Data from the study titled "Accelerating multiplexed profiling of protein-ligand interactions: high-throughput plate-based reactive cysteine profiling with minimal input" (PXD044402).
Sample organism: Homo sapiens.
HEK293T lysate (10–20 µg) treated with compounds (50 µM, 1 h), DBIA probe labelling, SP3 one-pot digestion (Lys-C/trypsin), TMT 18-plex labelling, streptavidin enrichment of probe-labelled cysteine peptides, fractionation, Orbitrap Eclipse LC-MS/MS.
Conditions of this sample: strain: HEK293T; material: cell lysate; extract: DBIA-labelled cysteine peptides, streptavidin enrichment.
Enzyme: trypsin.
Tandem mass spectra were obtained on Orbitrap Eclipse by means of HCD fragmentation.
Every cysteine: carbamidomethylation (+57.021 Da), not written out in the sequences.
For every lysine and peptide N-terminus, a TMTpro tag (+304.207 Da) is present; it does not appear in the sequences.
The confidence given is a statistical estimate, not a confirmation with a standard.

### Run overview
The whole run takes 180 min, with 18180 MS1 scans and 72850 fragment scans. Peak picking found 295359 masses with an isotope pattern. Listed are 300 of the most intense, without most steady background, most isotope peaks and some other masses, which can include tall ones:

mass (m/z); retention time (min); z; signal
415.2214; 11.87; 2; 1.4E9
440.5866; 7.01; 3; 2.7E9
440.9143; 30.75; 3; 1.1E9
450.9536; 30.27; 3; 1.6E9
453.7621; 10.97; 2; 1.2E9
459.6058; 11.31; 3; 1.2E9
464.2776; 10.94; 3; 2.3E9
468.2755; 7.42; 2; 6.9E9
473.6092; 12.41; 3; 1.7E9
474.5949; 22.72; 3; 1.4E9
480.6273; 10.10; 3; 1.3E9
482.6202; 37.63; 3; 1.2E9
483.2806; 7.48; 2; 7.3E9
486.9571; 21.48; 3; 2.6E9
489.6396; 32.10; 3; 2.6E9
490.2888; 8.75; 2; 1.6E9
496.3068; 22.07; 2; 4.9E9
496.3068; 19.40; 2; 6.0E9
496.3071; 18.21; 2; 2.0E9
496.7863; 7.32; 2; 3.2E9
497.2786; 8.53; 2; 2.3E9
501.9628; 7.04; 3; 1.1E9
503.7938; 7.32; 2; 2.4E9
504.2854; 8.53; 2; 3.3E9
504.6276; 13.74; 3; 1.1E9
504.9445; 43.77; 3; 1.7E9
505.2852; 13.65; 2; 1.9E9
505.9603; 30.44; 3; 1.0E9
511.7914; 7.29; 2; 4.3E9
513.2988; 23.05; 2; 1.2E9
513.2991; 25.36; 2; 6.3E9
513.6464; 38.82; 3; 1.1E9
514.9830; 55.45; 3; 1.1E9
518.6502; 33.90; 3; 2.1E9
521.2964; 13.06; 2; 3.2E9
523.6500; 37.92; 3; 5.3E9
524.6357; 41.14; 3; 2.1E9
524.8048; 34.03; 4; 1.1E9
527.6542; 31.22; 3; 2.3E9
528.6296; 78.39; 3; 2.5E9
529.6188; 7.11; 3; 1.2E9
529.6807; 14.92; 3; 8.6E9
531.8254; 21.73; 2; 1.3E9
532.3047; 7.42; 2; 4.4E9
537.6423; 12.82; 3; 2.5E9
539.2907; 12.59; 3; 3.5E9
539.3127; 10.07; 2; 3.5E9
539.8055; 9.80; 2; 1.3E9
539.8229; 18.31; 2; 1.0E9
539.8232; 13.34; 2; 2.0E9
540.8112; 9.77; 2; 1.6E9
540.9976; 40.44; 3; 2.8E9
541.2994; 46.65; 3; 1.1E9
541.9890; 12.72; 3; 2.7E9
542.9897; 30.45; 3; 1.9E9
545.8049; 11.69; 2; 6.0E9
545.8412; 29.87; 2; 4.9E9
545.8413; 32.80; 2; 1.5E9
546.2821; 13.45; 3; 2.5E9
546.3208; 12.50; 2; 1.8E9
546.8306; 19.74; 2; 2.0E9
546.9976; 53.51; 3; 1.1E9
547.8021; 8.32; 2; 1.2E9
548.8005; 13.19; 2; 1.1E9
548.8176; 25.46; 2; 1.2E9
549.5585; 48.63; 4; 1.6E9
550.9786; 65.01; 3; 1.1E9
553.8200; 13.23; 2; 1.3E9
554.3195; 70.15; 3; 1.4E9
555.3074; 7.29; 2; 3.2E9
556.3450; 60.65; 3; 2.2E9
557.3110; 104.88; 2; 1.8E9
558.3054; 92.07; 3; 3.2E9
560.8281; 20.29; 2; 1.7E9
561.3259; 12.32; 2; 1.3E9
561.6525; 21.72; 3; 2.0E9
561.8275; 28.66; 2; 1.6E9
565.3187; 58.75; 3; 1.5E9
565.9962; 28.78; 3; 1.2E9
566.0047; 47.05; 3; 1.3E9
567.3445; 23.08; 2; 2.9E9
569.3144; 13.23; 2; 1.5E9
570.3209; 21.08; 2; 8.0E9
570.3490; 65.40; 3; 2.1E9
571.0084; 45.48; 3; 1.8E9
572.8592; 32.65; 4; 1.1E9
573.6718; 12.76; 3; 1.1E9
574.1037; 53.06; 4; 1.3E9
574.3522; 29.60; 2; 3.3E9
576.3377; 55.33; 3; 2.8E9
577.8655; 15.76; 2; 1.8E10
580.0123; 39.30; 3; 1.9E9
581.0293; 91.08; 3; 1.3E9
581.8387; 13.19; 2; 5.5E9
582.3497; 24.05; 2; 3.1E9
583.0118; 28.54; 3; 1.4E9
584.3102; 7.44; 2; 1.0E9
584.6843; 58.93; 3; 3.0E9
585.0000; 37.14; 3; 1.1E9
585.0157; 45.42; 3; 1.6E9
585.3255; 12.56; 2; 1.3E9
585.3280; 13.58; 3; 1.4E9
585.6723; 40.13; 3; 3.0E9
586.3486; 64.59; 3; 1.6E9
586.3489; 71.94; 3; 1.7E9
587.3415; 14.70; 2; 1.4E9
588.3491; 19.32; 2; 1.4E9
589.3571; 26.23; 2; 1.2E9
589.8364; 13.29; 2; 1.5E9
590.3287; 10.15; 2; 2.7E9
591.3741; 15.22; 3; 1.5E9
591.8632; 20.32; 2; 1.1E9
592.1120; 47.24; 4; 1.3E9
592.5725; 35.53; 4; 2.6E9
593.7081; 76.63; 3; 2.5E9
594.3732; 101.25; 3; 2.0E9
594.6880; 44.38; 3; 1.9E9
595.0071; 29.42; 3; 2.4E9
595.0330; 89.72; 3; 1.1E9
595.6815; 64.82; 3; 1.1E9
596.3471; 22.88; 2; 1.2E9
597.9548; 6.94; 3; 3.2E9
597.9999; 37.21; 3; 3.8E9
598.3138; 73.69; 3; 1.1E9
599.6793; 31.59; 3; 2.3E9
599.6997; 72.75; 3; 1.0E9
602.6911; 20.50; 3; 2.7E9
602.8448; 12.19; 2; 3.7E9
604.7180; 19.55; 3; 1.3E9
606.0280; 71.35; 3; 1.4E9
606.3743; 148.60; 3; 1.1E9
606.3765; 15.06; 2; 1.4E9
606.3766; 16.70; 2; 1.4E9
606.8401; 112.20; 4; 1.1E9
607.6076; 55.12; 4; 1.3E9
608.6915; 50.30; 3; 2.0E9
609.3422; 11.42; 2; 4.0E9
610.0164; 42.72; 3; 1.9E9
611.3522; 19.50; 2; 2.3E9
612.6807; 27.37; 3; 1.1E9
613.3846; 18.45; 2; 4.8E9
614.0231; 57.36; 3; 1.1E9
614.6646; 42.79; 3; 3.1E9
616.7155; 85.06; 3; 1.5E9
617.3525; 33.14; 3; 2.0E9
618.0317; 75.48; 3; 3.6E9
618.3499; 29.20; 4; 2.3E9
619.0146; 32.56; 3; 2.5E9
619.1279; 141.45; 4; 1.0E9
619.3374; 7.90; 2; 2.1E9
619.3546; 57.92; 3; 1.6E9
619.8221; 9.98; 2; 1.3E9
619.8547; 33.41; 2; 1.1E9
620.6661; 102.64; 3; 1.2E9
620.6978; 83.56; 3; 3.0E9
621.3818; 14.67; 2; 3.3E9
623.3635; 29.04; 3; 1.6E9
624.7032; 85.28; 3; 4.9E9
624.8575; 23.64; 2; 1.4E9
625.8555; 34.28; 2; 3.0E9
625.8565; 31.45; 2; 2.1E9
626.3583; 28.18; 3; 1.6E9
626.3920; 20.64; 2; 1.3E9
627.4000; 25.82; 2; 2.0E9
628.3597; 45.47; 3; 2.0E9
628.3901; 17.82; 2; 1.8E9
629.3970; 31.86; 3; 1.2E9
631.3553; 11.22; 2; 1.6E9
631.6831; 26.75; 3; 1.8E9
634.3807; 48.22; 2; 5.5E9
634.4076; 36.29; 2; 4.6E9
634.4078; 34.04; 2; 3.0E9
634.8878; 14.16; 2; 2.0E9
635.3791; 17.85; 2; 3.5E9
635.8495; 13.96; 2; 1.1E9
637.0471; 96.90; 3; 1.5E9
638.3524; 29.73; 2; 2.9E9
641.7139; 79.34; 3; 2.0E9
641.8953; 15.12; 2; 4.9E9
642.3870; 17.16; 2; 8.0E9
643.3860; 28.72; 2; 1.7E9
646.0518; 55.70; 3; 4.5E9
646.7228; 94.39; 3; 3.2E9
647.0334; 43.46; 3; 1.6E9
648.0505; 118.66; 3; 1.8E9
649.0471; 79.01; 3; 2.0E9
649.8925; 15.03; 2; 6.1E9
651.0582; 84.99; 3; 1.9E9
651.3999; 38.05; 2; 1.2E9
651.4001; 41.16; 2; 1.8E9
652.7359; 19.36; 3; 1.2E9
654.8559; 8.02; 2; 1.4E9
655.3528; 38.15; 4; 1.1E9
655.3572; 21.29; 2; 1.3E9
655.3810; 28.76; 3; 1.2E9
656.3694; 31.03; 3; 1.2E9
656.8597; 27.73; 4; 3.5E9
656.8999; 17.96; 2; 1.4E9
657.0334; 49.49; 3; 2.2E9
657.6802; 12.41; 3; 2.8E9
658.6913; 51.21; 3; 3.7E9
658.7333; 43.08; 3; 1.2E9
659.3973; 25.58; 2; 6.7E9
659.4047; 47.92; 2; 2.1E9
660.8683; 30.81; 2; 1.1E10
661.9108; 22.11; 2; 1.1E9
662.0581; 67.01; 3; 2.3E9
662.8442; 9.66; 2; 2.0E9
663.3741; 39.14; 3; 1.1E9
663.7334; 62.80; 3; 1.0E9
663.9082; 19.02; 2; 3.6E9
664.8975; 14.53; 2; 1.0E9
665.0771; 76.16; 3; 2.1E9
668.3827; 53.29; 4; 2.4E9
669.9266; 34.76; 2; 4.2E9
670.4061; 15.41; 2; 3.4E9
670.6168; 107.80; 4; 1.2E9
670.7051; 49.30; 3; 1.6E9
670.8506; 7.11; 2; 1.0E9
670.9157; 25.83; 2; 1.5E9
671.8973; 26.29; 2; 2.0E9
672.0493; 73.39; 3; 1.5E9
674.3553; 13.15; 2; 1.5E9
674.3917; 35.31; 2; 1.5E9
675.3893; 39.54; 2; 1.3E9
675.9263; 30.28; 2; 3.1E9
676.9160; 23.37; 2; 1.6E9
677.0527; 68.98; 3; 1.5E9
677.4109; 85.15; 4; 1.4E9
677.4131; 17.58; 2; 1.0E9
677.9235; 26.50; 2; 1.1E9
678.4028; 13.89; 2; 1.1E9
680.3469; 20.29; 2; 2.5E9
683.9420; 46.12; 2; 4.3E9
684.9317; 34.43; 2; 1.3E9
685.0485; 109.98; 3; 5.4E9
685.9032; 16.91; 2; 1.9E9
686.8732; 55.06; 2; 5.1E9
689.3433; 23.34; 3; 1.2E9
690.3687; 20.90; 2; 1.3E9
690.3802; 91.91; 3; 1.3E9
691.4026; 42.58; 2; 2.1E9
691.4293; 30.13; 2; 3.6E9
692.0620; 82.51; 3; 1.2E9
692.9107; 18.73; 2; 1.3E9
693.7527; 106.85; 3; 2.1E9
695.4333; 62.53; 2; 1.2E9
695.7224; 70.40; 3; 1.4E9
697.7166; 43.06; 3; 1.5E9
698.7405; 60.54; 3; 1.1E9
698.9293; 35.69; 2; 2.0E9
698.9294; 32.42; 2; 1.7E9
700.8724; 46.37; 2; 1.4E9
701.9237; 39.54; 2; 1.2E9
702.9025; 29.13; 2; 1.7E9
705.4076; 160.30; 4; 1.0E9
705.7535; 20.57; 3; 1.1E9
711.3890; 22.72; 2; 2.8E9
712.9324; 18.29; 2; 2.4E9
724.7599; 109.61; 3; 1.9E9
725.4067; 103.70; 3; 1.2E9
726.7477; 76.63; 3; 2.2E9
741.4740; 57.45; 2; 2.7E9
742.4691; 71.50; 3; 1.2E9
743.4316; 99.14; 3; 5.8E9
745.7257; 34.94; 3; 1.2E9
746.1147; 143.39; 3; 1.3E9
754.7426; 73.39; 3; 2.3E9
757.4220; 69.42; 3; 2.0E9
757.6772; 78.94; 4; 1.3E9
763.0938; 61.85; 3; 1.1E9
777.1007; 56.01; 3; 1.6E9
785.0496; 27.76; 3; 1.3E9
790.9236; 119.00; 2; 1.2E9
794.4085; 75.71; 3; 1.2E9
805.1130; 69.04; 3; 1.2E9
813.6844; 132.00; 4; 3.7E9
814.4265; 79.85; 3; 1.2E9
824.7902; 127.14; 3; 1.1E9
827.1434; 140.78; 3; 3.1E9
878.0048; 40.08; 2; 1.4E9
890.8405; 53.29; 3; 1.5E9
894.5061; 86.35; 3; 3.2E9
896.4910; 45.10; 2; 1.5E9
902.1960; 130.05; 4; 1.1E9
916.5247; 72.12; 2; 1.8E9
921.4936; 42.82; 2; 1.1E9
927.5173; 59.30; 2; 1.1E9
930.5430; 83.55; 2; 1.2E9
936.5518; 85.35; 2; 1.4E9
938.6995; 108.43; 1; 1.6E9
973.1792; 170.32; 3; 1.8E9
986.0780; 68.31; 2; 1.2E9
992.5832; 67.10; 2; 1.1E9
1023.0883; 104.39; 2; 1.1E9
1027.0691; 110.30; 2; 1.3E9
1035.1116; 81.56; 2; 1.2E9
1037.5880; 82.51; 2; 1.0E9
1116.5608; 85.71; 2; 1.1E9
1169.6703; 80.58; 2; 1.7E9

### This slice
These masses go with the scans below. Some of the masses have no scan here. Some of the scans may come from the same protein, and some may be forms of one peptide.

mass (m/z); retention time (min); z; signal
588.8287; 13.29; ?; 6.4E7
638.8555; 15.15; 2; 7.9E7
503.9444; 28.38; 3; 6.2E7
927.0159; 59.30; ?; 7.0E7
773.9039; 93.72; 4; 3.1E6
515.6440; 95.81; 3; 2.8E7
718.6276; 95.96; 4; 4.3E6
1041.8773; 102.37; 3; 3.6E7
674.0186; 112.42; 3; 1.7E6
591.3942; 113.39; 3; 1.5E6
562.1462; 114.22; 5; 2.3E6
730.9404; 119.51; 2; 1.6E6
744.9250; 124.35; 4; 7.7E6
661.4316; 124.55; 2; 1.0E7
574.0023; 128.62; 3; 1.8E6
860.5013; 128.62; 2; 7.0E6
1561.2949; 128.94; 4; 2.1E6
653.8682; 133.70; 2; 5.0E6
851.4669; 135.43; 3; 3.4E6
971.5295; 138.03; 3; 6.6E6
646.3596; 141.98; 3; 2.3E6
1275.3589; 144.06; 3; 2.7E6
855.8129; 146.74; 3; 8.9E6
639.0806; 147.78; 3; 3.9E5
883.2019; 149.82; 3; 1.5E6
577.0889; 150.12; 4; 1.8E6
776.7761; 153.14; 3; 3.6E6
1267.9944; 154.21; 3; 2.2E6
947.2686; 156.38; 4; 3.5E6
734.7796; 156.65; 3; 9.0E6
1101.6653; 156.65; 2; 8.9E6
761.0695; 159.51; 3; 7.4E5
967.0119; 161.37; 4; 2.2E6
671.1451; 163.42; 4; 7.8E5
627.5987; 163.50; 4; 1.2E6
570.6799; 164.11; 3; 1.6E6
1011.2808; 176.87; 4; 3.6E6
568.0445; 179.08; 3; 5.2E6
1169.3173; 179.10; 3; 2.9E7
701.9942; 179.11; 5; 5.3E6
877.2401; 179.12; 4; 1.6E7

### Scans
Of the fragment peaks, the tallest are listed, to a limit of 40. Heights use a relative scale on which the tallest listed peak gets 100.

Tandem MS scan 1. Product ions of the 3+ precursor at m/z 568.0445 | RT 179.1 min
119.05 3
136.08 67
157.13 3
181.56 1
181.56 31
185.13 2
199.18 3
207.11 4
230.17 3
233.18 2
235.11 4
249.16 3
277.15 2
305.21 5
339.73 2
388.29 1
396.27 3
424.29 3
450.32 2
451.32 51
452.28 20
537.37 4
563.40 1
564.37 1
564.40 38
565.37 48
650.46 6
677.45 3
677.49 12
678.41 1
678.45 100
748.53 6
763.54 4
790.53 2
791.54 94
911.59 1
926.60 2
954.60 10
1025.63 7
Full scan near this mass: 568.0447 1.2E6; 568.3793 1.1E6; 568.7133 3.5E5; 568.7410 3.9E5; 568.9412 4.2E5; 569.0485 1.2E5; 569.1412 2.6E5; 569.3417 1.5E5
Ions assigned: 451.32 y1, 564.40 y2, 677.49 y3, 748.53 y4, 911.59 y5, 452.28 b1, 565.37 b2, 678.45 b3, 791.54 b4, 954.60 b5, 1025.63 b6, 424.29 a1, 537.37 a2, 650.46 a3, 763.54 a4, 926.60 a5, 157.13 internal-AL-CO, 185.13 internal-AL, 207.11 internal-YA-CO, 235.11 internal-YA, 249.16 internal-LY-CO, 277.15 internal-LY, 136.08 immonium Y, 305.21 tag ion
Hits:
1. FLLLYALLK (99%)
Source protein: Probable ATP-dependent RNA helicase DDX56 (DDX56, Q9NY93)

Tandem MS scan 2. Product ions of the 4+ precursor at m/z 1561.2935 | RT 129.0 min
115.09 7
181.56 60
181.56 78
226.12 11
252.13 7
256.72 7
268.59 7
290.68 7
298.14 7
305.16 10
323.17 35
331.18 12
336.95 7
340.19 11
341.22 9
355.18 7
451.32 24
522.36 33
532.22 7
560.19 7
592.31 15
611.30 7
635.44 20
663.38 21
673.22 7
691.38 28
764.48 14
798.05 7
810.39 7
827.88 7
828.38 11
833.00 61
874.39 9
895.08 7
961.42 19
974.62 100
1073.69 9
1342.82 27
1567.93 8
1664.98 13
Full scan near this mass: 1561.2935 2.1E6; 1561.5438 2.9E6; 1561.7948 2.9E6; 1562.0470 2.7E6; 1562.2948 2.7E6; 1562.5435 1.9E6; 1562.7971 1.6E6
Ions assigned: nothing assigned
Hits: unknown

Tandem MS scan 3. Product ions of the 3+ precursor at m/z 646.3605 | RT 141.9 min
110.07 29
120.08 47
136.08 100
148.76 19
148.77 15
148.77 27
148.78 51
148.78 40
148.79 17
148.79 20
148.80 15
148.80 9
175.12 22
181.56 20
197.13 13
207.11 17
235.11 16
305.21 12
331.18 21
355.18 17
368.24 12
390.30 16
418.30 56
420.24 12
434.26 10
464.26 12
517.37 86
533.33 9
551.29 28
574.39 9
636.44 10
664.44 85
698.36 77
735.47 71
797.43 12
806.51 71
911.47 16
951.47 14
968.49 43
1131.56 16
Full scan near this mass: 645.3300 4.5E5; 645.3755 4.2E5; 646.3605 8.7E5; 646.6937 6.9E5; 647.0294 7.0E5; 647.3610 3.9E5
Ions assigned: 175.12 y1, 464.26 y4, 551.29 y5, 698.36 y6, 797.43 y7, 911.47 y8, 968.49 y9, 1131.56 y10, 418.30 b1, 517.37 b2, 664.44 b3, 735.47 b4, 806.51 b5, 951.47 y9-NH3, 390.30 a1, 636.44 a3, 207.11 internal-AY-CO, 235.11 internal-AY, 120.08 immonium F, 136.08 immonium Y, 305.21 tag ion
Hits:
1. LVFAAYGNVFSAFAR (99%)
Source protein: WD repeat-containing protein 36 (WDR36, Q8NI36)

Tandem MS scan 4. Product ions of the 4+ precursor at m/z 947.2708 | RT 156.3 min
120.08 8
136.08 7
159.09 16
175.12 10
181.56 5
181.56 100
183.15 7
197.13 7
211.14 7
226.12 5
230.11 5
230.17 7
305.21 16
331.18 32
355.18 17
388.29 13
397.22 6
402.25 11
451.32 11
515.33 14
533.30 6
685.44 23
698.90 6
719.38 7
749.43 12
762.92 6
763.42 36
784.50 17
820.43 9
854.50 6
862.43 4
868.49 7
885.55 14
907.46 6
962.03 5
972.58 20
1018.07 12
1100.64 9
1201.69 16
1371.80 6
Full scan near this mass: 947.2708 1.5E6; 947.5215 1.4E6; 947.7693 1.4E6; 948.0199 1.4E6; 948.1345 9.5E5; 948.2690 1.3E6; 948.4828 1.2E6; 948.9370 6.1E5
Ions assigned: 175.12 y1, 402.25 y4, 515.33 y5, 685.44 y7, 784.50 y8, 885.55 y9, 972.58 y10, 1100.64 y11, 1201.69 y12, 1371.80 y14, 533.30 b3, 719.38 b4, 820.43 b5, 907.46 b6, 763.42 b8²⁺, 868.49 b10²⁺, 1018.07 b12²⁺, 183.15 internal-PL-CO, 211.14 internal-PL, 230.11 internal-TQ, 397.22 internal-PLW, 136.08 immonium Y, 159.09 immonium W, 305.21 tag ion
Hits:
1. NGGWTSWKPLWLCGYGLTQSTVGIIGLGR (99%)
Source protein: Glyoxylate reductase/hydroxypyruvate reductase (GRHPR, Q9UBQ7)

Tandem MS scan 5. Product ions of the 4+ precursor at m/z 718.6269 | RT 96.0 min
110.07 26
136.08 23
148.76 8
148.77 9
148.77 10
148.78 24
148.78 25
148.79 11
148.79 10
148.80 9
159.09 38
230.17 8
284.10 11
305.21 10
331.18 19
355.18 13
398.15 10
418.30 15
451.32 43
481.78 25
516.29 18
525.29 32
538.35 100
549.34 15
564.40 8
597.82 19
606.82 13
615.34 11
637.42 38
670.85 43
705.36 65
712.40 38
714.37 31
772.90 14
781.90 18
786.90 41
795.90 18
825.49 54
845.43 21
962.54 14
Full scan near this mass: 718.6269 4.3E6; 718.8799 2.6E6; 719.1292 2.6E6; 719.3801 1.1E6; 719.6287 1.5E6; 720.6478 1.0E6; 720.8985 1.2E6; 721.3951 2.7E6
Ions assigned: 451.32 y1, 538.35 y2, 637.42 y3, 418.30 b1, 549.34 b2, 712.40 b3, 825.49 b4, 962.54 b5, 481.78 b5²⁺, 525.29 b6²⁺, 606.82 b7²⁺, 670.85 b8²⁺, 714.37 b9²⁺, 795.90 b10²⁺, 845.43 b11²⁺, 516.29 b6-H2O²⁺, 597.82 b7-H2O²⁺, 705.36 b9-H2O²⁺, 786.90 b10-H2O²⁺, 110.07 immonium H, 136.08 immonium Y, 159.09 immonium W, 305.21 tag ion
Hits:
1. LMYIHSYQSYVWNNMVSK (99%)
Source protein: Pseudouridylate synthase 7 homolog (PUS7, Q96PZ0)

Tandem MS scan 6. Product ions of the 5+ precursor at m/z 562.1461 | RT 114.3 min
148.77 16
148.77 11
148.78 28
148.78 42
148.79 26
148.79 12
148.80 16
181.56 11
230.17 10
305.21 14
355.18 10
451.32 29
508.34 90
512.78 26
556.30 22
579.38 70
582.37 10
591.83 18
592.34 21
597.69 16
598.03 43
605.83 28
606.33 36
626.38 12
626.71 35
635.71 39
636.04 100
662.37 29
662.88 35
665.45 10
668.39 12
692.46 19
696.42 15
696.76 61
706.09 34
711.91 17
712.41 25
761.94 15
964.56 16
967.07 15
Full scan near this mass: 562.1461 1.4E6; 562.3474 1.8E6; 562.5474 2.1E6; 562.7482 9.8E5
Ions assigned: 451.32 y1, 508.34 y2, 579.38 y3, 692.46 y4, 512.78 b6²⁺, 556.30 b7²⁺, 605.83 b8²⁺, 662.37 b9²⁺, 711.91 b10²⁺, 597.69 b13³⁺, 635.71 b14³⁺, 305.21 tag ion, 606.33 b8²⁺ iso1, 662.88 b9²⁺ iso1, 712.41 b10²⁺ iso1
Hits:
1. MFLRGDSVIVVLRNPLIAGK (99%)
Source protein: Small nuclear ribonucleoprotein Sm D2 (SNRPD2, P62316)

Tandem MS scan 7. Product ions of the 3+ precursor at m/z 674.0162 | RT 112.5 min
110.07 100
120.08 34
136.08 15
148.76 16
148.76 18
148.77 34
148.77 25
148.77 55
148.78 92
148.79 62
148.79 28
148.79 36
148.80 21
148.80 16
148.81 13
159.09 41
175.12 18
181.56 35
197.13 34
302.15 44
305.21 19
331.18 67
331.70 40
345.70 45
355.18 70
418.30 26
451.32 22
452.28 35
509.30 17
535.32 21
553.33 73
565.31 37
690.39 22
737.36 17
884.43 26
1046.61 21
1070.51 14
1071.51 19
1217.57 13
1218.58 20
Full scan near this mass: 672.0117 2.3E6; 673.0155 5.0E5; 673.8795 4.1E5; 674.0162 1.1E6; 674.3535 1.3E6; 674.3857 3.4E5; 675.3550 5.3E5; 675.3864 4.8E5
Ions assigned: 175.12 y1, 565.31 y4, 737.36 y6, 884.43 y7, 1070.51 y8, 1217.57 y9, 452.28 b1, 553.33 b2, 690.39 b3, 345.70 b3²⁺, 535.32 b2-H2O, 110.07 immonium H, 120.08 immonium F, 136.08 immonium Y, 159.09 immonium W, 305.21 tag ion
Hits:
1. FTHLFWFGDLNYR (90%)
Source protein: Phosphatidylinositol 3,4,5-trisphosphate 5-phosphatase 1 (INPP5D, Q92835) (or a close relative)

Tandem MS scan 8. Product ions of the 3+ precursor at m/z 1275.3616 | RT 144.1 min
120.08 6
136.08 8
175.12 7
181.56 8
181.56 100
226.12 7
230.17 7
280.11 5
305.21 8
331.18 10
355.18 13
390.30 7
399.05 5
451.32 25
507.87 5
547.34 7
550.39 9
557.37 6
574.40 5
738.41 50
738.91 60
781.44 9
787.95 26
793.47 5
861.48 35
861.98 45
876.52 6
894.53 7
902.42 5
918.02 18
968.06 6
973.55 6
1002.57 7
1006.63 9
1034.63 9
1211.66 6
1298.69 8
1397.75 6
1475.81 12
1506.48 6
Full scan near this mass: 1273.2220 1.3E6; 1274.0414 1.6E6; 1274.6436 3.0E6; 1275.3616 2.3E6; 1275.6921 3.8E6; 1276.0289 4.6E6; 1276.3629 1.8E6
Ions assigned: 451.32 y1, 550.39 y2, 793.47 y4, 1211.66 y8, 1298.69 y9, 1397.75 y10, 574.40 b2, 1034.63 b6, 1475.81 b10, 738.41 b10²⁺, 787.95 b11²⁺, 861.48 b12²⁺, 918.02 b13²⁺, 557.37 b2-NH3, 390.30 a1, 1006.63 a6, 226.12 internal-PQ, 120.08 immonium F, 136.08 immonium Y, 305.21 tag ion, 738.91 b10²⁺ iso1, 861.98 b12²⁺ iso1
Hits:
1. LRPLSYPQTDVFLVCFSVVSPSSFENVK (90%)
Source protein: Cell division control protein 42 homolog (CDC42, P60953)

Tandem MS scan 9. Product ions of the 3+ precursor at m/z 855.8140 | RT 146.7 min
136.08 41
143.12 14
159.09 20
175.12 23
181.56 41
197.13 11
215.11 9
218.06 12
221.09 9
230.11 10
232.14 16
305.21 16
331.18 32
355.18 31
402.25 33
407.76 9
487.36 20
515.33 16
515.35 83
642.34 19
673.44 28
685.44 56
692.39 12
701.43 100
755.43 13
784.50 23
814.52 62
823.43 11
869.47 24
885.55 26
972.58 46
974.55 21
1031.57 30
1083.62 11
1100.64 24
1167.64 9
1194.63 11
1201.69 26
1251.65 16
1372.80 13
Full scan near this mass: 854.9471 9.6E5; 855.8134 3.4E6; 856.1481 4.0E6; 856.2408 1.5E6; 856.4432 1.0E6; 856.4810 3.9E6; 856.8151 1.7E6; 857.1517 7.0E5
Relative to scan 4, this peptide measures about 1220.63 Da lighter. Shared peaks include that scan's y4, y5, y7, y8, y9, y10, y11 and y12.
Ions assigned: 175.12 y1, 232.14 y2, 402.25 y4, 515.33 y5, 685.44 y7, 784.50 y8, 885.55 y9, 972.58 y10, 1100.64 y11, 1201.69 y12, 515.35 b2, 701.43 b3, 814.52 b4, 974.55 b5, 1031.57 b6, 1194.63 b7, 1251.65 b8, 215.11 y2-NH3, 1083.62 y11-NH3, 487.36 a2, 673.44 a3, 218.06 internal-CG, 221.09 internal-GY, 230.11 internal-TQ, 136.08 immonium Y, 159.09 immonium W, 305.21 tag ion
Hits:
1. PLWLCGYGLTQSTVGIIGLGR (99%)
Source protein: Glyoxylate reductase/hydroxypyruvate reductase (GRHPR, Q9UBQ7)

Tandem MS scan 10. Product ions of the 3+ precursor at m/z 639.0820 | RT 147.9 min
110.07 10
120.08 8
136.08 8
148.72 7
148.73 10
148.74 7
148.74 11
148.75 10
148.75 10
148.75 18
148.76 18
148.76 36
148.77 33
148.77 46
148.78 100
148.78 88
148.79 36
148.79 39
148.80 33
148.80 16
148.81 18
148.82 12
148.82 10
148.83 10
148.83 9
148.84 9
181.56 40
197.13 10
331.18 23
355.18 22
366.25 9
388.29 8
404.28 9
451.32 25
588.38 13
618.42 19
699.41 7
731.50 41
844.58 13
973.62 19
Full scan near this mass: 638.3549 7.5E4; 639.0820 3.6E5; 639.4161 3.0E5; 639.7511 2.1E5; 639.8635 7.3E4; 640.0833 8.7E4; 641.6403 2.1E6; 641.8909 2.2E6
Ions assigned: 451.32 y1, 588.38 y2, 404.28 b1, 618.42 b3, 731.50 b4, 844.58 b5, 973.62 b6, 699.41 y3-NH3, 110.07 immonium H
Hits:
1. VTLILELLQHK (99%)
Source protein: HEAT repeat-containing protein 1 (HEATR1, Q9H583)

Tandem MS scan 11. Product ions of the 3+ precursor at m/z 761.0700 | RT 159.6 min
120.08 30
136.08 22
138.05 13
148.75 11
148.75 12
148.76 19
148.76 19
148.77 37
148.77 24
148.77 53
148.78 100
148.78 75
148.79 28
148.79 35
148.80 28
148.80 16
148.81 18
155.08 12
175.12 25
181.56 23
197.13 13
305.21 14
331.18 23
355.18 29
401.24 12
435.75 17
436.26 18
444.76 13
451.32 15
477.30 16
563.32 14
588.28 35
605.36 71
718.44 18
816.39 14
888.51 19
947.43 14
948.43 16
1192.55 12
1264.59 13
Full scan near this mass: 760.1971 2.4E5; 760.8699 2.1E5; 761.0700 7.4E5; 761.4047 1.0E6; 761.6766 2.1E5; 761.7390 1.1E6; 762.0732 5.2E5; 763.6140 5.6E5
Ions assigned: 175.12 y1, 588.28 y4, 816.39 y6, 947.43 y7, 477.30 b2, 605.36 b3, 718.44 b4, 888.51 b6-H2O, 136.08 immonium Y, 305.21 tag ion, 948.43 y7 iso1
Hits:
1. TAQLTSLAMLMLDSYYR (90%)
Source protein: Phosphatidylinositol-3-phosphate phosphatase MTMR1 (MTMR1, Q13613)

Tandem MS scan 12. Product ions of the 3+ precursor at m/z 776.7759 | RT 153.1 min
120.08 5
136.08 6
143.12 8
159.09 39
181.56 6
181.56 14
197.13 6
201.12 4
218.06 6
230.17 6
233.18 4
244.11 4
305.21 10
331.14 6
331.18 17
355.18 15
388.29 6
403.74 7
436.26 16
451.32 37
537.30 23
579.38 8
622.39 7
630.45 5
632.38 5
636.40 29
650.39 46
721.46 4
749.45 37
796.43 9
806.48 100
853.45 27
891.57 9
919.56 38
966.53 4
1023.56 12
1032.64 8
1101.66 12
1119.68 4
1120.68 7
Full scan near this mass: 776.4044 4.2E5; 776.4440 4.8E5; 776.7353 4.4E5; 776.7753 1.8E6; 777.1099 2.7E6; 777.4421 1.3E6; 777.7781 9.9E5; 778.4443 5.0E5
Ions assigned: 451.32 y1, 579.38 y2, 636.40 y3, 796.43 y4, 853.45 y5, 966.53 y6, 1023.56 y7, 436.26 b1, 537.30 b2, 650.39 b3, 749.45 b4, 806.48 b5, 919.56 b6, 1032.64 b7, 1119.68 b8, 632.38 b3-H2O, 1101.66 b8-H2O, 622.39 a3, 721.46 a4, 891.57 a6, 201.12 internal-IS, 218.06 internal-GC, 244.11 internal-WG, 331.14 internal-SWG, 159.09 immonium W, 305.21 tag ion
Hits:
1. MTLVGIISWGLGCGQK (99%)
Source protein: Tissue-type plasminogen activator (PLAT, P00750)

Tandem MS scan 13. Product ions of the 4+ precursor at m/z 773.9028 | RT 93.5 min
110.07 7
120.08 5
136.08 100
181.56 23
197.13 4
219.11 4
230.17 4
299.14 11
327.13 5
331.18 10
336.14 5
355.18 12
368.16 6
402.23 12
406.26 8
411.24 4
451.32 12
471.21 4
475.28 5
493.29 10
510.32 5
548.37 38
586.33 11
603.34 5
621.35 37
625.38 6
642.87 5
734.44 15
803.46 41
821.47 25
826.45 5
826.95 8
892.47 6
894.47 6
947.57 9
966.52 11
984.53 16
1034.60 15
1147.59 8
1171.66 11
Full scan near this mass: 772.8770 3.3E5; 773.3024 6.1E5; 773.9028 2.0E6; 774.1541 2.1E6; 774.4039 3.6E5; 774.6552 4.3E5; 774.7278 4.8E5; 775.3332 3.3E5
Ions assigned: 1171.66 y7, 586.33 y7²⁺, 642.87 y8²⁺, 331.18 b5³⁺, 110.07 immonium H, 120.08 immonium F, 136.08 immonium Y
Hits:
1. MFDRHSSLAGCQ(deam)IINYRTDAK (45%)
2. MFDRHSSLAGCQIINYRTDAK at M+1 (15%)
The 1 Da shift has two readings: isotope or deamidation.
Source protein: Clathrin heavy chain 1 (CLTC, Q00610), if the peptide is right

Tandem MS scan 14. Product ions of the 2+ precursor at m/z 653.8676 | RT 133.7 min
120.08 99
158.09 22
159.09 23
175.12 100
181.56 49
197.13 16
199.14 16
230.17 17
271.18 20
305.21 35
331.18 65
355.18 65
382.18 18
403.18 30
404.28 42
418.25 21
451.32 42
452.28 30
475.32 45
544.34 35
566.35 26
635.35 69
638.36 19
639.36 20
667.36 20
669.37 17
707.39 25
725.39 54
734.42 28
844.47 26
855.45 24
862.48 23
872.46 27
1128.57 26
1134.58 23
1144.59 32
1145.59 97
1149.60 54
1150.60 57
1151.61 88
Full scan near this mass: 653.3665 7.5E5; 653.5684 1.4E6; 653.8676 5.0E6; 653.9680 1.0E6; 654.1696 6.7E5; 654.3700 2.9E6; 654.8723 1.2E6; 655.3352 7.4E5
Ions assigned: 175.12 y1, 669.37 y5, 855.45 y6, 452.28 b1, 638.36 b2, 725.39 b3, 872.46 b4, 158.09 y1-NH3, 271.18 y2-NH3, 418.25 y3-NH3, 707.39 b3-H2O, 844.47 a4, 382.18 internal-SFF, 120.08 immonium F, 159.09 immonium W, 305.21 tag ion
Hits:
1. FWSFFLR (99%)
Source protein: La-related protein 1B (LARP1B, Q659C4) (or a close relative)

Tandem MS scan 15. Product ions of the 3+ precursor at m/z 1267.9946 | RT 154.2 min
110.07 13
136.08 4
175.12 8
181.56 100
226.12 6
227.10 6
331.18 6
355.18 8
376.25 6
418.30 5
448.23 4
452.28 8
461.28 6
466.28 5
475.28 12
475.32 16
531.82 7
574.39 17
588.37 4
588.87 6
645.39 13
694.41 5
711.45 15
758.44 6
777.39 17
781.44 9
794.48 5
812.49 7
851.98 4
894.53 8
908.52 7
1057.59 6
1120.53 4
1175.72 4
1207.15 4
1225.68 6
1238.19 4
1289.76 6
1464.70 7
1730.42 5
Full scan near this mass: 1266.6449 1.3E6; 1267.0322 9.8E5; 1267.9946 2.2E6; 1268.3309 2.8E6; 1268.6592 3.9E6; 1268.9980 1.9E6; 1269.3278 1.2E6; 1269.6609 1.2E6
Ions assigned: 175.12 y1, 448.23 y3, 777.39 y6, 1120.53 y9, 1464.70 y13, 376.25 b1, 475.32 b2, 574.39 b3, 711.45 b4, 812.49 b5, 475.28 b6²⁺, 531.82 b7²⁺, 1175.72 b8, 588.37 b8²⁺, 1289.76 b9, 645.39 b9²⁺, 758.44 b11²⁺, 794.48 b5-H2O, 466.28 b6-H2O²⁺, 227.10 internal-PE, 110.07 immonium H, 136.08 immonium Y, 588.87 b8²⁺ iso1
Hits:
1. AVVHTHLLNPEWLVNYFGSLSVEDSLECLR (99%)
Source protein: Clathrin heavy chain 1 (CLTC, Q00610)

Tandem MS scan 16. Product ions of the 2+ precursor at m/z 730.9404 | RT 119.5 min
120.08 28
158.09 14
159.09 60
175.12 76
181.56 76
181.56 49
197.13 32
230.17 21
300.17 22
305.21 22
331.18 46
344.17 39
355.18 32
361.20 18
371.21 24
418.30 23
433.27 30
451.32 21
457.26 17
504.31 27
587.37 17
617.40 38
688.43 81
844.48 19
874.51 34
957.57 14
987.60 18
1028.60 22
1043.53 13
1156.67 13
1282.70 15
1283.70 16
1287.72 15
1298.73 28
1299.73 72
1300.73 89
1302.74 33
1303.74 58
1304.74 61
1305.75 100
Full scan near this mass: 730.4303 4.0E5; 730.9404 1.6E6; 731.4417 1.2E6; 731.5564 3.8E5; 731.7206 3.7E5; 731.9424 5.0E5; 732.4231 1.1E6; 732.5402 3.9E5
Ions assigned: 175.12 y1, 361.20 y2, 587.37 y4, 844.48 y6, 957.57 y7, 1028.60 y8, 433.27 b1, 504.31 b2, 617.40 b3, 688.43 b4, 874.51 b5, 987.60 b6, 158.09 y1-NH3, 344.17 y2-NH3, 457.26 y3-NH3, 371.21 internal-LAW, 159.09 immonium W, 305.21 tag ion
Hits:
1. QALAWLLWR (99%)
Source protein: Transcription termination factor 2 (TTF2, Q9UNY4)

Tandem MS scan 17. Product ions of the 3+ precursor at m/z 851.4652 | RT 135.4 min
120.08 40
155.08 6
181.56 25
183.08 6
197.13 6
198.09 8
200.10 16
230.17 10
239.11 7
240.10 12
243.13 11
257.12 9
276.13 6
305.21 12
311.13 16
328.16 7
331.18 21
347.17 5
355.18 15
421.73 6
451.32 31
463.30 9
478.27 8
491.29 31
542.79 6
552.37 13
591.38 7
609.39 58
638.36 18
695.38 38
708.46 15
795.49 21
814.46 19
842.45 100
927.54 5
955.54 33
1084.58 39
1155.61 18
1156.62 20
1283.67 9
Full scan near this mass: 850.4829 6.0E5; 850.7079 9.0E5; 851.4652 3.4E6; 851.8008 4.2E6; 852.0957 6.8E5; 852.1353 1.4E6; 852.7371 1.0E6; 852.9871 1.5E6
Ions assigned: 451.32 y1, 552.37 y2, 609.39 y3, 708.46 y4, 795.49 y5, 491.29 b1, 638.36 b2, 695.38 b3, 842.45 b4, 955.54 b5, 1084.58 b6, 1155.61 b7, 1283.67 b8, 591.38 y3-H2O, 463.30 a1, 814.46 a4, 927.54 a5, 200.10 internal-AQ, 243.13 internal-LE, 257.12 internal-QQ, 276.13 internal-FQ, 328.16 internal-AQQ, 347.17 internal-QAF, 120.08 immonium F, 305.21 tag ion, 1156.62 b7 iso1
Hits:
1. WFGFLEAQQAFQSVGTK (99%)
Source protein: Bifunctional glutamate/proline--tRNA ligase (EPRS1, P07814)

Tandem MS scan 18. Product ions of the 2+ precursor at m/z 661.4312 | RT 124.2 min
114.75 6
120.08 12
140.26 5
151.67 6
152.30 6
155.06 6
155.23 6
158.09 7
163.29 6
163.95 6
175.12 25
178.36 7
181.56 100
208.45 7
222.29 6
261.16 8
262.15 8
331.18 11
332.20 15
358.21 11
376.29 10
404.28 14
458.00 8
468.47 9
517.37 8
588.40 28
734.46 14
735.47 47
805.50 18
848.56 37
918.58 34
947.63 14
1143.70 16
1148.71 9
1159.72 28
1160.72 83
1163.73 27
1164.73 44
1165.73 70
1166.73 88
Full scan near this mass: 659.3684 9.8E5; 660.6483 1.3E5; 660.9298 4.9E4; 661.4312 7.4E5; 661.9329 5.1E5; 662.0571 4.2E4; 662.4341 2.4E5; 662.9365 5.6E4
Ions assigned: 175.12 y1, 262.15 y2, 734.46 y6, 805.50 y7, 918.58 y8, 404.28 b1, 517.37 b2, 588.40 b3, 735.47 b4, 848.56 b5, 947.63 b6, 158.09 y1-NH3, 358.21 y3-NH3, 376.29 a1, 332.20 internal-LAF, 120.08 immonium F
Hits:
1. VLAFLVLSR (99%)
Source protein: Nucleolar complex protein 2 homolog (NOC2L, Q9Y3T9)

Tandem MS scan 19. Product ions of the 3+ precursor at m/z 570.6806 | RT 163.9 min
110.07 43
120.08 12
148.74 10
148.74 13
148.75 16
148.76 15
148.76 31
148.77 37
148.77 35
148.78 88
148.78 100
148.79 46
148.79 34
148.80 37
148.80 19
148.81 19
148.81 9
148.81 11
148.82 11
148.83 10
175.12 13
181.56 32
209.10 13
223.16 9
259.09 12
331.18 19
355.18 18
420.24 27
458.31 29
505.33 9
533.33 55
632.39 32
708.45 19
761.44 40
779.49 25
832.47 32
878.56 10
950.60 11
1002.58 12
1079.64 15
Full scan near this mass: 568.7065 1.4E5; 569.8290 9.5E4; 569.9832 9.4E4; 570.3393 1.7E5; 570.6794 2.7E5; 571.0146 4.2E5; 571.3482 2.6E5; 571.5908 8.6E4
Ions assigned: 175.12 y1, 458.31 y4, 708.45 y6, 779.49 y7, 878.56 y8, 420.24 b1, 533.33 b2, 632.39 b3, 761.44 b4, 832.47 b5, 1002.58 b7, 505.33 a2, 110.07 immonium H
Hits:
1. DLVEAVAHILGIR (99%)
Source protein: Fatty acid synthase (FASN, P49327)

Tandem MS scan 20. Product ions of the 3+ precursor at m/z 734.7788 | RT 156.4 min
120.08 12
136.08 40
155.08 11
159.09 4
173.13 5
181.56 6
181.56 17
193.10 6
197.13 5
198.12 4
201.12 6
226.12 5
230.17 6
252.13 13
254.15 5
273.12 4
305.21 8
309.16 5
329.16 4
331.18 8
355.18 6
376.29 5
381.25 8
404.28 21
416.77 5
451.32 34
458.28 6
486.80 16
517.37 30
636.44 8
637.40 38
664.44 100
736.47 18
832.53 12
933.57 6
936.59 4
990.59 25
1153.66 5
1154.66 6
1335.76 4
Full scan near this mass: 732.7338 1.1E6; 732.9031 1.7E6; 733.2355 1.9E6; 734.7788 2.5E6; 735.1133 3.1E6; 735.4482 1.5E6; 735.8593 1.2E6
Ions assigned: 451.32 y1, 637.40 y2, 736.47 y3, 936.59 y5, 404.28 b1, 517.37 b2, 664.44 b3, 832.53 b5, 933.57 b6, 990.59 b7, 1153.66 b8, 416.77 y4-NH3²⁺, 1335.76 b10-H2O, 376.29 a1, 636.44 a3, 173.13 internal-LS-CO, 201.12 internal-LS, 120.08 immonium F, 136.08 immonium Y, 159.09 immonium W, 305.21 tag ion, 1154.66 b8 iso1
Hits:
1. VLFPATGYLSIVWK (99%)
Source protein: Fatty acid synthase (FASN, P49327)

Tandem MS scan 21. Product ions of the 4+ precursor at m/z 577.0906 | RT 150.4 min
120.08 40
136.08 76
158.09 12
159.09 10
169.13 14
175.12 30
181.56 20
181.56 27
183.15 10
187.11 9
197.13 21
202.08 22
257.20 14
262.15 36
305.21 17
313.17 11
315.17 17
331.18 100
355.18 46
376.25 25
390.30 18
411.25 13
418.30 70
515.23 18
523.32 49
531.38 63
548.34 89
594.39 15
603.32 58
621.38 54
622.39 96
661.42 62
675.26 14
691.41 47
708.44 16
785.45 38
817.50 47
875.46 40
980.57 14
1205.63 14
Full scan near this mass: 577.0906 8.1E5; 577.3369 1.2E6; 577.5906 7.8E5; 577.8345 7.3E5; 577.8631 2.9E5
Ions assigned: 175.12 y1, 411.25 y3, 621.38 y5, 817.50 y7, 980.57 y8, 376.25 b1, 523.32 b2, 622.39 b3, 785.45 b4, 158.09 y1-NH3, 594.39 a3, 315.17 internal-LSN, 120.08 immonium F, 136.08 immonium Y, 305.21 tag ion
Hits:
1. AFVYLSNLLYPVPLVHR (99%)
Source protein: Kinesin-like protein KIF1A (KIF1A, Q12756)

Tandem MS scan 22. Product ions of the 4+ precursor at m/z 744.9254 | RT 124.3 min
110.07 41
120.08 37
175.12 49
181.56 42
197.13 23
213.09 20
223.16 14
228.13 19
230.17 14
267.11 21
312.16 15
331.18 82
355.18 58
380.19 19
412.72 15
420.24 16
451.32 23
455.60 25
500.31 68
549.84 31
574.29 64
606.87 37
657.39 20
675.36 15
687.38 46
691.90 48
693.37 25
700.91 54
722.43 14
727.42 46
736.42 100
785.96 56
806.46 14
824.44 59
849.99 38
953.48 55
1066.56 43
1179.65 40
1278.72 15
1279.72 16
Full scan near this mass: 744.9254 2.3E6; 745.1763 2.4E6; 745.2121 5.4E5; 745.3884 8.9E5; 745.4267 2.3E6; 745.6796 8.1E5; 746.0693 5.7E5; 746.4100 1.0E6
Ions assigned: 175.12 y1, 574.29 y5, 687.38 y6, 824.44 y7, 412.72 y7²⁺, 953.48 y8, 1066.56 y9, 1179.65 y10, 1278.72 y11, 500.31 b3²⁺, 549.84 b4²⁺, 606.87 b5²⁺, 657.39 b6²⁺, 700.91 b7²⁺, 736.42 b8²⁺, 785.96 b9²⁺, 849.99 b10²⁺, 691.90 b7-H2O²⁺, 727.42 b8-H2O²⁺, 228.13 internal-VQ, 267.11 internal-EH, 380.19 internal-IEH, 110.07 immonium H, 120.08 immonium F, 1279.72 y11 iso1
Hits:
1. KFDVNTSAVQVLIEHIGNLDR (99%)
Source protein: Clathrin heavy chain 1 (CLTC, Q00610)

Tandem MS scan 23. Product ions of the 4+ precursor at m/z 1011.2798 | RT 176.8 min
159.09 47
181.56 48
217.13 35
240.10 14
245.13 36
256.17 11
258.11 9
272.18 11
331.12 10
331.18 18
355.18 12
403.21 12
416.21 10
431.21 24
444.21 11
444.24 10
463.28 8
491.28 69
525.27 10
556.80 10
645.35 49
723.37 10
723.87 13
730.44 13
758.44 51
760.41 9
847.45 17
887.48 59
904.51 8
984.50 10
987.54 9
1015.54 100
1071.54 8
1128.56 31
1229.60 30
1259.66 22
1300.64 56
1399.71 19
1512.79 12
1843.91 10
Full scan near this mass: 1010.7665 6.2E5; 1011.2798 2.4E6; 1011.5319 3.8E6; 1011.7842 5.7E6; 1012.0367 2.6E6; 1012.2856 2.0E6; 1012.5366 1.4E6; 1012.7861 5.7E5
Ions assigned: nothing assigned
Hits: none found

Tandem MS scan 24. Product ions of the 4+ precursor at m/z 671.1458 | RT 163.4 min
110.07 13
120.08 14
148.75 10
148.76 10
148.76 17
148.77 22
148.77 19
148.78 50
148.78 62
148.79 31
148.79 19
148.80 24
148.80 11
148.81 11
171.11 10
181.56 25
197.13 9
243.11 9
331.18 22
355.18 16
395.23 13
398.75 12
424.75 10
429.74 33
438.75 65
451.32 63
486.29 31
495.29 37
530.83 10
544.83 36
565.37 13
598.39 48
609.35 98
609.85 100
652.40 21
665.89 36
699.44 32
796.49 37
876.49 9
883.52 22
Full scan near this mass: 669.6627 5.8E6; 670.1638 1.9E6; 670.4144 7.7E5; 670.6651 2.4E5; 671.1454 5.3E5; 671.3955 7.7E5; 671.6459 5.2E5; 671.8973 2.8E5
Ions assigned: 451.32 y1, 598.39 y2, 699.44 y3, 796.49 y4, 398.75 y4²⁺, 883.52 y5, 565.37 b2, 652.40 b3, 395.23 b4²⁺, 876.49 b5, 438.75 b5²⁺, 495.29 b6²⁺, 544.83 b7²⁺, 609.35 b8²⁺, 665.89 b9²⁺, 429.74 b5-H2O²⁺, 486.29 b6-H2O²⁺, 243.11 internal-NQ, 110.07 immonium H, 120.08 immonium F, 609.85 b8²⁺ iso1
Hits:
1. FLSHSLVELLNQISPTFK (99%)
Source protein: Clustered mitochondria protein homolog (CLUH, O75153)

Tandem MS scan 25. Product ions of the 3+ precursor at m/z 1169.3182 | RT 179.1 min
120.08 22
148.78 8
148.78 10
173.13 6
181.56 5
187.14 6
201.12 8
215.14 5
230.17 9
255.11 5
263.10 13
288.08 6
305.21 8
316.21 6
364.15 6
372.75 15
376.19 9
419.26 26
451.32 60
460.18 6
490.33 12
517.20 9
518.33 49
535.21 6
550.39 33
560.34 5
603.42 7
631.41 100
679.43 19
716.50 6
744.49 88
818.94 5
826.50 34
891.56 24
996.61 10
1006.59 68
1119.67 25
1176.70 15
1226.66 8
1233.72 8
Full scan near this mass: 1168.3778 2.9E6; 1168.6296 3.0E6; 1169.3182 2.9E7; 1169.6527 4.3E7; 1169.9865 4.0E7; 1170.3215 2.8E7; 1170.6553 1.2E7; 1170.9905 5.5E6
Ions assigned: 451.32 y1, 550.39 y2, 679.43 y3, 826.50 y4, 996.61 y6, 1226.66 y8, 419.26 b1, 518.33 b2, 631.41 b3, 744.49 b4, 891.56 b5, 1006.59 b6, 1119.67 b7, 1176.70 b8, 1233.72 b9, 490.33 a2, 603.42 a3, 716.50 a4, 173.13 internal-SI-CO, 187.14 internal-LT-CO, 201.12 internal-SI, 215.14 internal-LT, 263.10 internal-FD, 288.08 internal-DDG, 364.15 internal-TFD, 376.19 internal-IFD, 120.08 immonium F, 305.21 tag ion
Hits:
1. NVLIFDLGGGTFDVSILTIDDGIFEVK (99%)
Source protein: Heat shock 70 kDa protein 1A (HSPA1A, P0DMV8)

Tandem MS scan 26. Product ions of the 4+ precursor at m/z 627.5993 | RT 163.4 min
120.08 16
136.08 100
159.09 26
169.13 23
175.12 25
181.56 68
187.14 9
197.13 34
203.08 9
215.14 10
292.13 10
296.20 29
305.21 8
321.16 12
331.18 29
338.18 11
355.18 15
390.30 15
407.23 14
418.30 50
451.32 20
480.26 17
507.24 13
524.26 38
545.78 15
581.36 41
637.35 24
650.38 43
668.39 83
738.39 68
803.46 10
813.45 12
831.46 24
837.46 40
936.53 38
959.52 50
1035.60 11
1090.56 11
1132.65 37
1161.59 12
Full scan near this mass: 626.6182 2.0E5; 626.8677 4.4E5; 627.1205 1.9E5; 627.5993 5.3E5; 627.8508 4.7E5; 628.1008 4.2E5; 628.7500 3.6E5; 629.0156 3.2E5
Ions assigned: 175.12 y1, 338.18 y2, 524.26 y3, 637.35 y4, 738.39 y5, 837.46 y6, 936.53 y7, 1035.60 y8, 1132.65 y9, 418.30 b1, 581.36 b2, 668.39 b3, 831.46 b4, 959.52 b5, 1090.56 b6, 1161.59 b7, 321.16 y2-NH3, 507.24 y3-NH3, 650.38 b3-H2O, 813.45 b4-H2O, 390.30 a1, 803.46 a4, 169.13 internal-PV-CO, 187.14 internal-LT-CO, 197.13 internal-PV, 203.08 internal-MA, 215.14 internal-LT, 292.13 internal-YQ, 296.20 internal-PVV, 136.08 immonium Y, 159.09 immonium W, 305.21 tag ion
Hits:
1. IYSYQMALTPVVVTLWYR (99%)
Source protein: Cyclin-dependent kinase 4 (CDK4, P11802)

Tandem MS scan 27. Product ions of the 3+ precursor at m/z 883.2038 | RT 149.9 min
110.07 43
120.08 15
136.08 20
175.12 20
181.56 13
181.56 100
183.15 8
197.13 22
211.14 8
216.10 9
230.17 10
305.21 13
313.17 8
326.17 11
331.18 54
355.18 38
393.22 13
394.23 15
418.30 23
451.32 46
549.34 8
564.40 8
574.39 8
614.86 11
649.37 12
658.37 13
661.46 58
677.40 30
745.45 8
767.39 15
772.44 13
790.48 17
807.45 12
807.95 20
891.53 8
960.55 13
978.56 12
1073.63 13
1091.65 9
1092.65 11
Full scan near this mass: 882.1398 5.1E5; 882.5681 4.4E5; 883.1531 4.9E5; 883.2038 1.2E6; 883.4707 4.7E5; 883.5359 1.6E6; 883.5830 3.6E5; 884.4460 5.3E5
Ions assigned: 451.32 y1, 564.40 y2, 661.46 y3, 418.30 b1, 549.34 b2, 677.40 b3, 790.48 b4, 891.53 b5, 978.56 b6, 1091.65 b7, 614.86 b8²⁺, 658.37 b9²⁺, 807.45 b12²⁺, 960.55 b6-H2O, 1073.63 b7-H2O, 649.37 b9-H2O²⁺, 183.15 internal-LP-CO, 211.14 internal-LP, 110.07 immonium H, 120.08 immonium F, 305.21 tag ion, 807.95 b12²⁺ iso1, 1092.65 b7 iso1
Hits:
1. LMQITSLHSLNAFLLPIK (99%)
Source protein: GMP synthase [glutamine-hydrolyzing] (GMPS, P49915)

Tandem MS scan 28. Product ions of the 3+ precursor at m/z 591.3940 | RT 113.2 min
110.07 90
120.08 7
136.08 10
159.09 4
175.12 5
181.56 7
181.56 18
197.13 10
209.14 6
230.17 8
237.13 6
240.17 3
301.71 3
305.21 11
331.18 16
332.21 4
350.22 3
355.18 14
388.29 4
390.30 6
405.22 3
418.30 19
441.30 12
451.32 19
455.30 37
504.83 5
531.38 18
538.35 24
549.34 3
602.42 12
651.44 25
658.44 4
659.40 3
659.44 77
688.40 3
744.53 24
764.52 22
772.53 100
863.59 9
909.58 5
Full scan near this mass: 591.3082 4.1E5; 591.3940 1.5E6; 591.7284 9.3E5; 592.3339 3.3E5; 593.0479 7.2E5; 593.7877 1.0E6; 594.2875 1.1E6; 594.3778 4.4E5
Ions assigned: 451.32 y1, 538.35 y2, 651.44 y3, 764.52 y4, 863.59 y5, 418.30 b1, 531.38 b2, 602.42 b3, 659.44 b4, 772.53 b5, 909.58 b6, 455.30 b6²⁺, 504.83 b7²⁺, 390.30 a1, 744.53 a5, 209.14 internal-HV-CO, 237.13 internal-HV, 350.22 internal-LHV, 110.07 immonium H, 305.21 tag ion
Hits:
1. LLAGLHVLLSK (99%)
Source protein: E3 ubiquitin-protein ligase UBR2 (UBR2, Q8IWV8)

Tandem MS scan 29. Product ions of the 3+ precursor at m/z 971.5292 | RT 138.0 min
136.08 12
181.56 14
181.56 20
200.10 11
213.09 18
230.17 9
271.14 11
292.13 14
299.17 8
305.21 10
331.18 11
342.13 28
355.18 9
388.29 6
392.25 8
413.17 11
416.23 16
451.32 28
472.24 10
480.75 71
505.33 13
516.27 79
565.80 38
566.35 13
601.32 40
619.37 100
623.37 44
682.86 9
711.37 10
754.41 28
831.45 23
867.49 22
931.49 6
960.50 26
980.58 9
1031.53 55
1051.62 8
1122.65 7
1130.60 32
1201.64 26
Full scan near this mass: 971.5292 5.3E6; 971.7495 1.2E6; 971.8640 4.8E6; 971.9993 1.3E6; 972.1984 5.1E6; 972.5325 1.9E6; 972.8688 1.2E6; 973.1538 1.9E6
Ions assigned: 451.32 y1, 566.35 y2, 623.37 y3, 754.41 y4, 867.49 y5, 980.58 y6, 1051.62 y7, 1122.65 y8, 392.25 b1, 505.33 b2, 619.37 b3, 831.45 b5, 960.50 b6, 1031.53 b7, 1130.60 b8, 1201.64 b9, 200.10 internal-QA, 213.09 internal-PD, 271.14 internal-QAA, 292.13 internal-AYG, 299.17 internal-AVQ, 342.13 internal-PDE, 413.17 internal-PDEA, 136.08 immonium Y, 305.21 tag ion
Hits:
1. SINPDEAVAYGAAVQAAILMGDK (99%)
Source protein: Heat shock 70 kDa protein 1A (HSPA1A, P0DMV8) (or a close relative)

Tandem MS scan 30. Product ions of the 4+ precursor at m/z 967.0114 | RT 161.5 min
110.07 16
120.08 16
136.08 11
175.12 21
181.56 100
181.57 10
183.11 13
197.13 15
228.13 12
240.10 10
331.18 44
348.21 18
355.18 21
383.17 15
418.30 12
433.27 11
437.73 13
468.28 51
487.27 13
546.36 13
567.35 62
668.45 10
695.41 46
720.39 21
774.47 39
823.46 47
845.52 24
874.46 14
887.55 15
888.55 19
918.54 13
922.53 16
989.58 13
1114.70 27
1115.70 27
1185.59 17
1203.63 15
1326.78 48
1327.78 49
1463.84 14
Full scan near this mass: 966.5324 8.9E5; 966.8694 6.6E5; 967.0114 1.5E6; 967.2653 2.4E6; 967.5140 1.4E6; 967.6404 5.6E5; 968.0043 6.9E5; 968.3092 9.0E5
Ions assigned: 175.12 y1, 845.52 y7, 1114.70 y10, 1326.78 y12, 1463.84 y13, 468.28 b1, 567.35 b2, 695.41 b3, 823.46 b4, 922.53 b5, 197.13 internal-PV, 228.13 internal-VQ, 348.21 internal-IHP, 110.07 immonium H, 120.08 immonium F, 136.08 immonium Y, 1115.70 y10 iso1, 1327.78 y12 iso1
Hits:
1. YVQQVQVSCFNELEVCIHPDGVIPVLTFLR at M+1 (85%)
Source protein: NADH dehydrogenase [ubiquinone] iron-sulfur protein 3, mitochondrial (NDUFS3, O75489)

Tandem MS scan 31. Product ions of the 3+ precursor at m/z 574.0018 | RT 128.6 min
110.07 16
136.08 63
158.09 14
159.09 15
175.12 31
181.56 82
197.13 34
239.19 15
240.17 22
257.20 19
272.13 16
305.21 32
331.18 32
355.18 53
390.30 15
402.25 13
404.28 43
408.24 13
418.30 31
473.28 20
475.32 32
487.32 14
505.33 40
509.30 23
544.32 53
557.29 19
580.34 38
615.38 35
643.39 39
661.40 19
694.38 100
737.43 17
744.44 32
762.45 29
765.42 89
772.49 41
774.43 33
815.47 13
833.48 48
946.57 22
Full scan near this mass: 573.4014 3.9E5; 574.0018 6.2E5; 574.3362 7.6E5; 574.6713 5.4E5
Ions assigned: 175.12 y1, 402.25 y3, 473.28 y4, 544.32 y5, 643.39 y6, 774.43 y7, 418.30 b1, 475.32 b2, 661.40 b3, 762.45 b4, 833.48 b5, 946.57 b6, 158.09 y1-NH3, 272.13 y2-NH3, 744.44 b4-H2O, 815.47 b5-H2O, 390.30 a1, 159.09 immonium W, 305.21 tag ion
Hits:
1. LGWTALMVAAINR (99%)
Source protein: Mitochondrial disaggregase (CLPB, Q9H078)

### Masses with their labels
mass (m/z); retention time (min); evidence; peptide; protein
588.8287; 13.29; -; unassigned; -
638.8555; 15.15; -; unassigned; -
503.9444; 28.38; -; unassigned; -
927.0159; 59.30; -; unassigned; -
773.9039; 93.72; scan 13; MFDRHSSLAGCQ(deam)IINYRTDAK (only a guess); CLTC, if the peptide is right
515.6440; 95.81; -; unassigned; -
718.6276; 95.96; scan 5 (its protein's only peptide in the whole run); LMYIHSYQSYVWNNMVSK; PUS7 (rests on one peptide)
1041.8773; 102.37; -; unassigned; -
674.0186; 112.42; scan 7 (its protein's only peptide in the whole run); FTHLFWFGDLNYR; INPP5D (or a close relative) (rests on one peptide)
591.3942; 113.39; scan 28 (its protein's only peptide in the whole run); LLAGLHVLLSK; UBR2 (rests on one peptide)
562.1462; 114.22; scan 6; MFLRGDSVIVVLRNPLIAGK; SNRPD2
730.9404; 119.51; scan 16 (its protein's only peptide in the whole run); QALAWLLWR; TTF2 (rests on one peptide)
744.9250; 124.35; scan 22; KFDVNTSAVQVLIEHIGNLDR; CLTC
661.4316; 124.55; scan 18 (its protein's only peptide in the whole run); VLAFLVLSR; NOC2L (rests on one peptide)
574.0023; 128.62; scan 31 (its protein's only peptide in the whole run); LGWTALMVAAINR; CLPB (rests on one peptide)
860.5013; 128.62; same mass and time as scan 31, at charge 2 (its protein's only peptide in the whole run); LGWTALMVAAINR; CLPB (rests on one peptide)
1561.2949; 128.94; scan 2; unassigned; -
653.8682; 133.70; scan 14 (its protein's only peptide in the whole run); FWSFFLR; LARP1B (or a close relative) (rests on one peptide)
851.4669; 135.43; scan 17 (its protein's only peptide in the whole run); WFGFLEAQQAFQSVGTK; EPRS1 (rests on one peptide)
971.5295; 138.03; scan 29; SINPDEAVAYGAAVQAAILMGDK; HSPA1A (or a close relative)
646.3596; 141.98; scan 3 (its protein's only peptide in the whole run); LVFAAYGNVFSAFAR; WDR36 (rests on one peptide)
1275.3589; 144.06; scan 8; LRPLSYPQTDVFLVCFSVVSPSSFENVK; CDC42
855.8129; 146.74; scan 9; PLWLCGYGLTQSTVGIIGLGR; GRHPR
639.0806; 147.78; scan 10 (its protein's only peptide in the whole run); VTLILELLQHK; HEATR1 (rests on one peptide)
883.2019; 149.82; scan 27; LMQITSLHSLNAFLLPIK; GMPS
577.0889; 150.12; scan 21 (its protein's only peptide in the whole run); AFVYLSNLLYPVPLVHR; KIF1A (rests on one peptide)
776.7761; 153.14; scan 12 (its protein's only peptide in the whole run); MTLVGIISWGLGCGQK; PLAT (rests on one peptide)
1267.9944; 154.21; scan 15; AVVHTHLLNPEWLVNYFGSLSVEDSLECLR; CLTC
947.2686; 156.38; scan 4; NGGWTSWKPLWLCGYGLTQSTVGIIGLGR; GRHPR
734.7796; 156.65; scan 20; VLFPATGYLSIVWK; FASN
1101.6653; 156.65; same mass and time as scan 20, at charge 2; VLFPATGYLSIVWK; FASN
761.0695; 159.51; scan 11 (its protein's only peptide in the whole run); TAQLTSLAMLMLDSYYR; MTMR1 (rests on one peptide)
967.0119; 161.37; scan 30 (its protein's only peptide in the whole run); YVQQVQVSCFNELEVCIHPDGVIPVLTFLR at M+1; NDUFS3 (rests on one peptide)
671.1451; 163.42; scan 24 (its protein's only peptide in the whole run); FLSHSLVELLNQISPTFK; CLUH (rests on one peptide)
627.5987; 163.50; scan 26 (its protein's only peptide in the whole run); IYSYQMALTPVVVTLWYR; CDK4 (rests on one peptide)
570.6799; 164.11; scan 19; DLVEAVAHILGIR; FASN
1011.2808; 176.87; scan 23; unassigned; -
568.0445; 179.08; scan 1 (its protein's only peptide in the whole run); FLLLYALLK; DDX56 (rests on one peptide)
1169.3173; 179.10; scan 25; NVLIFDLGGGTFDVSILTIDDGIFEVK; HSPA1A
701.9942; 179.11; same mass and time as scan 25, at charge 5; NVLIFDLGGGTFDVSILTIDDGIFEVK; HSPA1A
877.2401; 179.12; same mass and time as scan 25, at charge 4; NVLIFDLGGGTFDVSILTIDDGIFEVK; HSPA1A

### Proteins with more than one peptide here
- Scans 4 and 9: 2 peptides of Glyoxylate reductase/hydroxypyruvate reductase (GRHPR, Q9UBQ7). These scans cover residues 135-163 of its 328 residues.
- Scans 15 and 22: 2 peptides of Clathrin heavy chain 1 (CLTC, Q00610). These scans cover residues 639-668 and 1074-1094 of its 1675 residues. Scan 13 may belong here too.
- Scans 19 and 20: 2 peptides of Fatty acid synthase (FASN, P49327). These scans cover residues 884-897 and 2126-2138 of its 2511 residues.
- Scans 25 and 29: 2 peptides of Heat shock 70 kDa protein 1A (HSPA1A, P0DMV8). These scans cover residues 194-220 and 362-384 of its 641 residues. 1 of the peptides could also come from a close relative.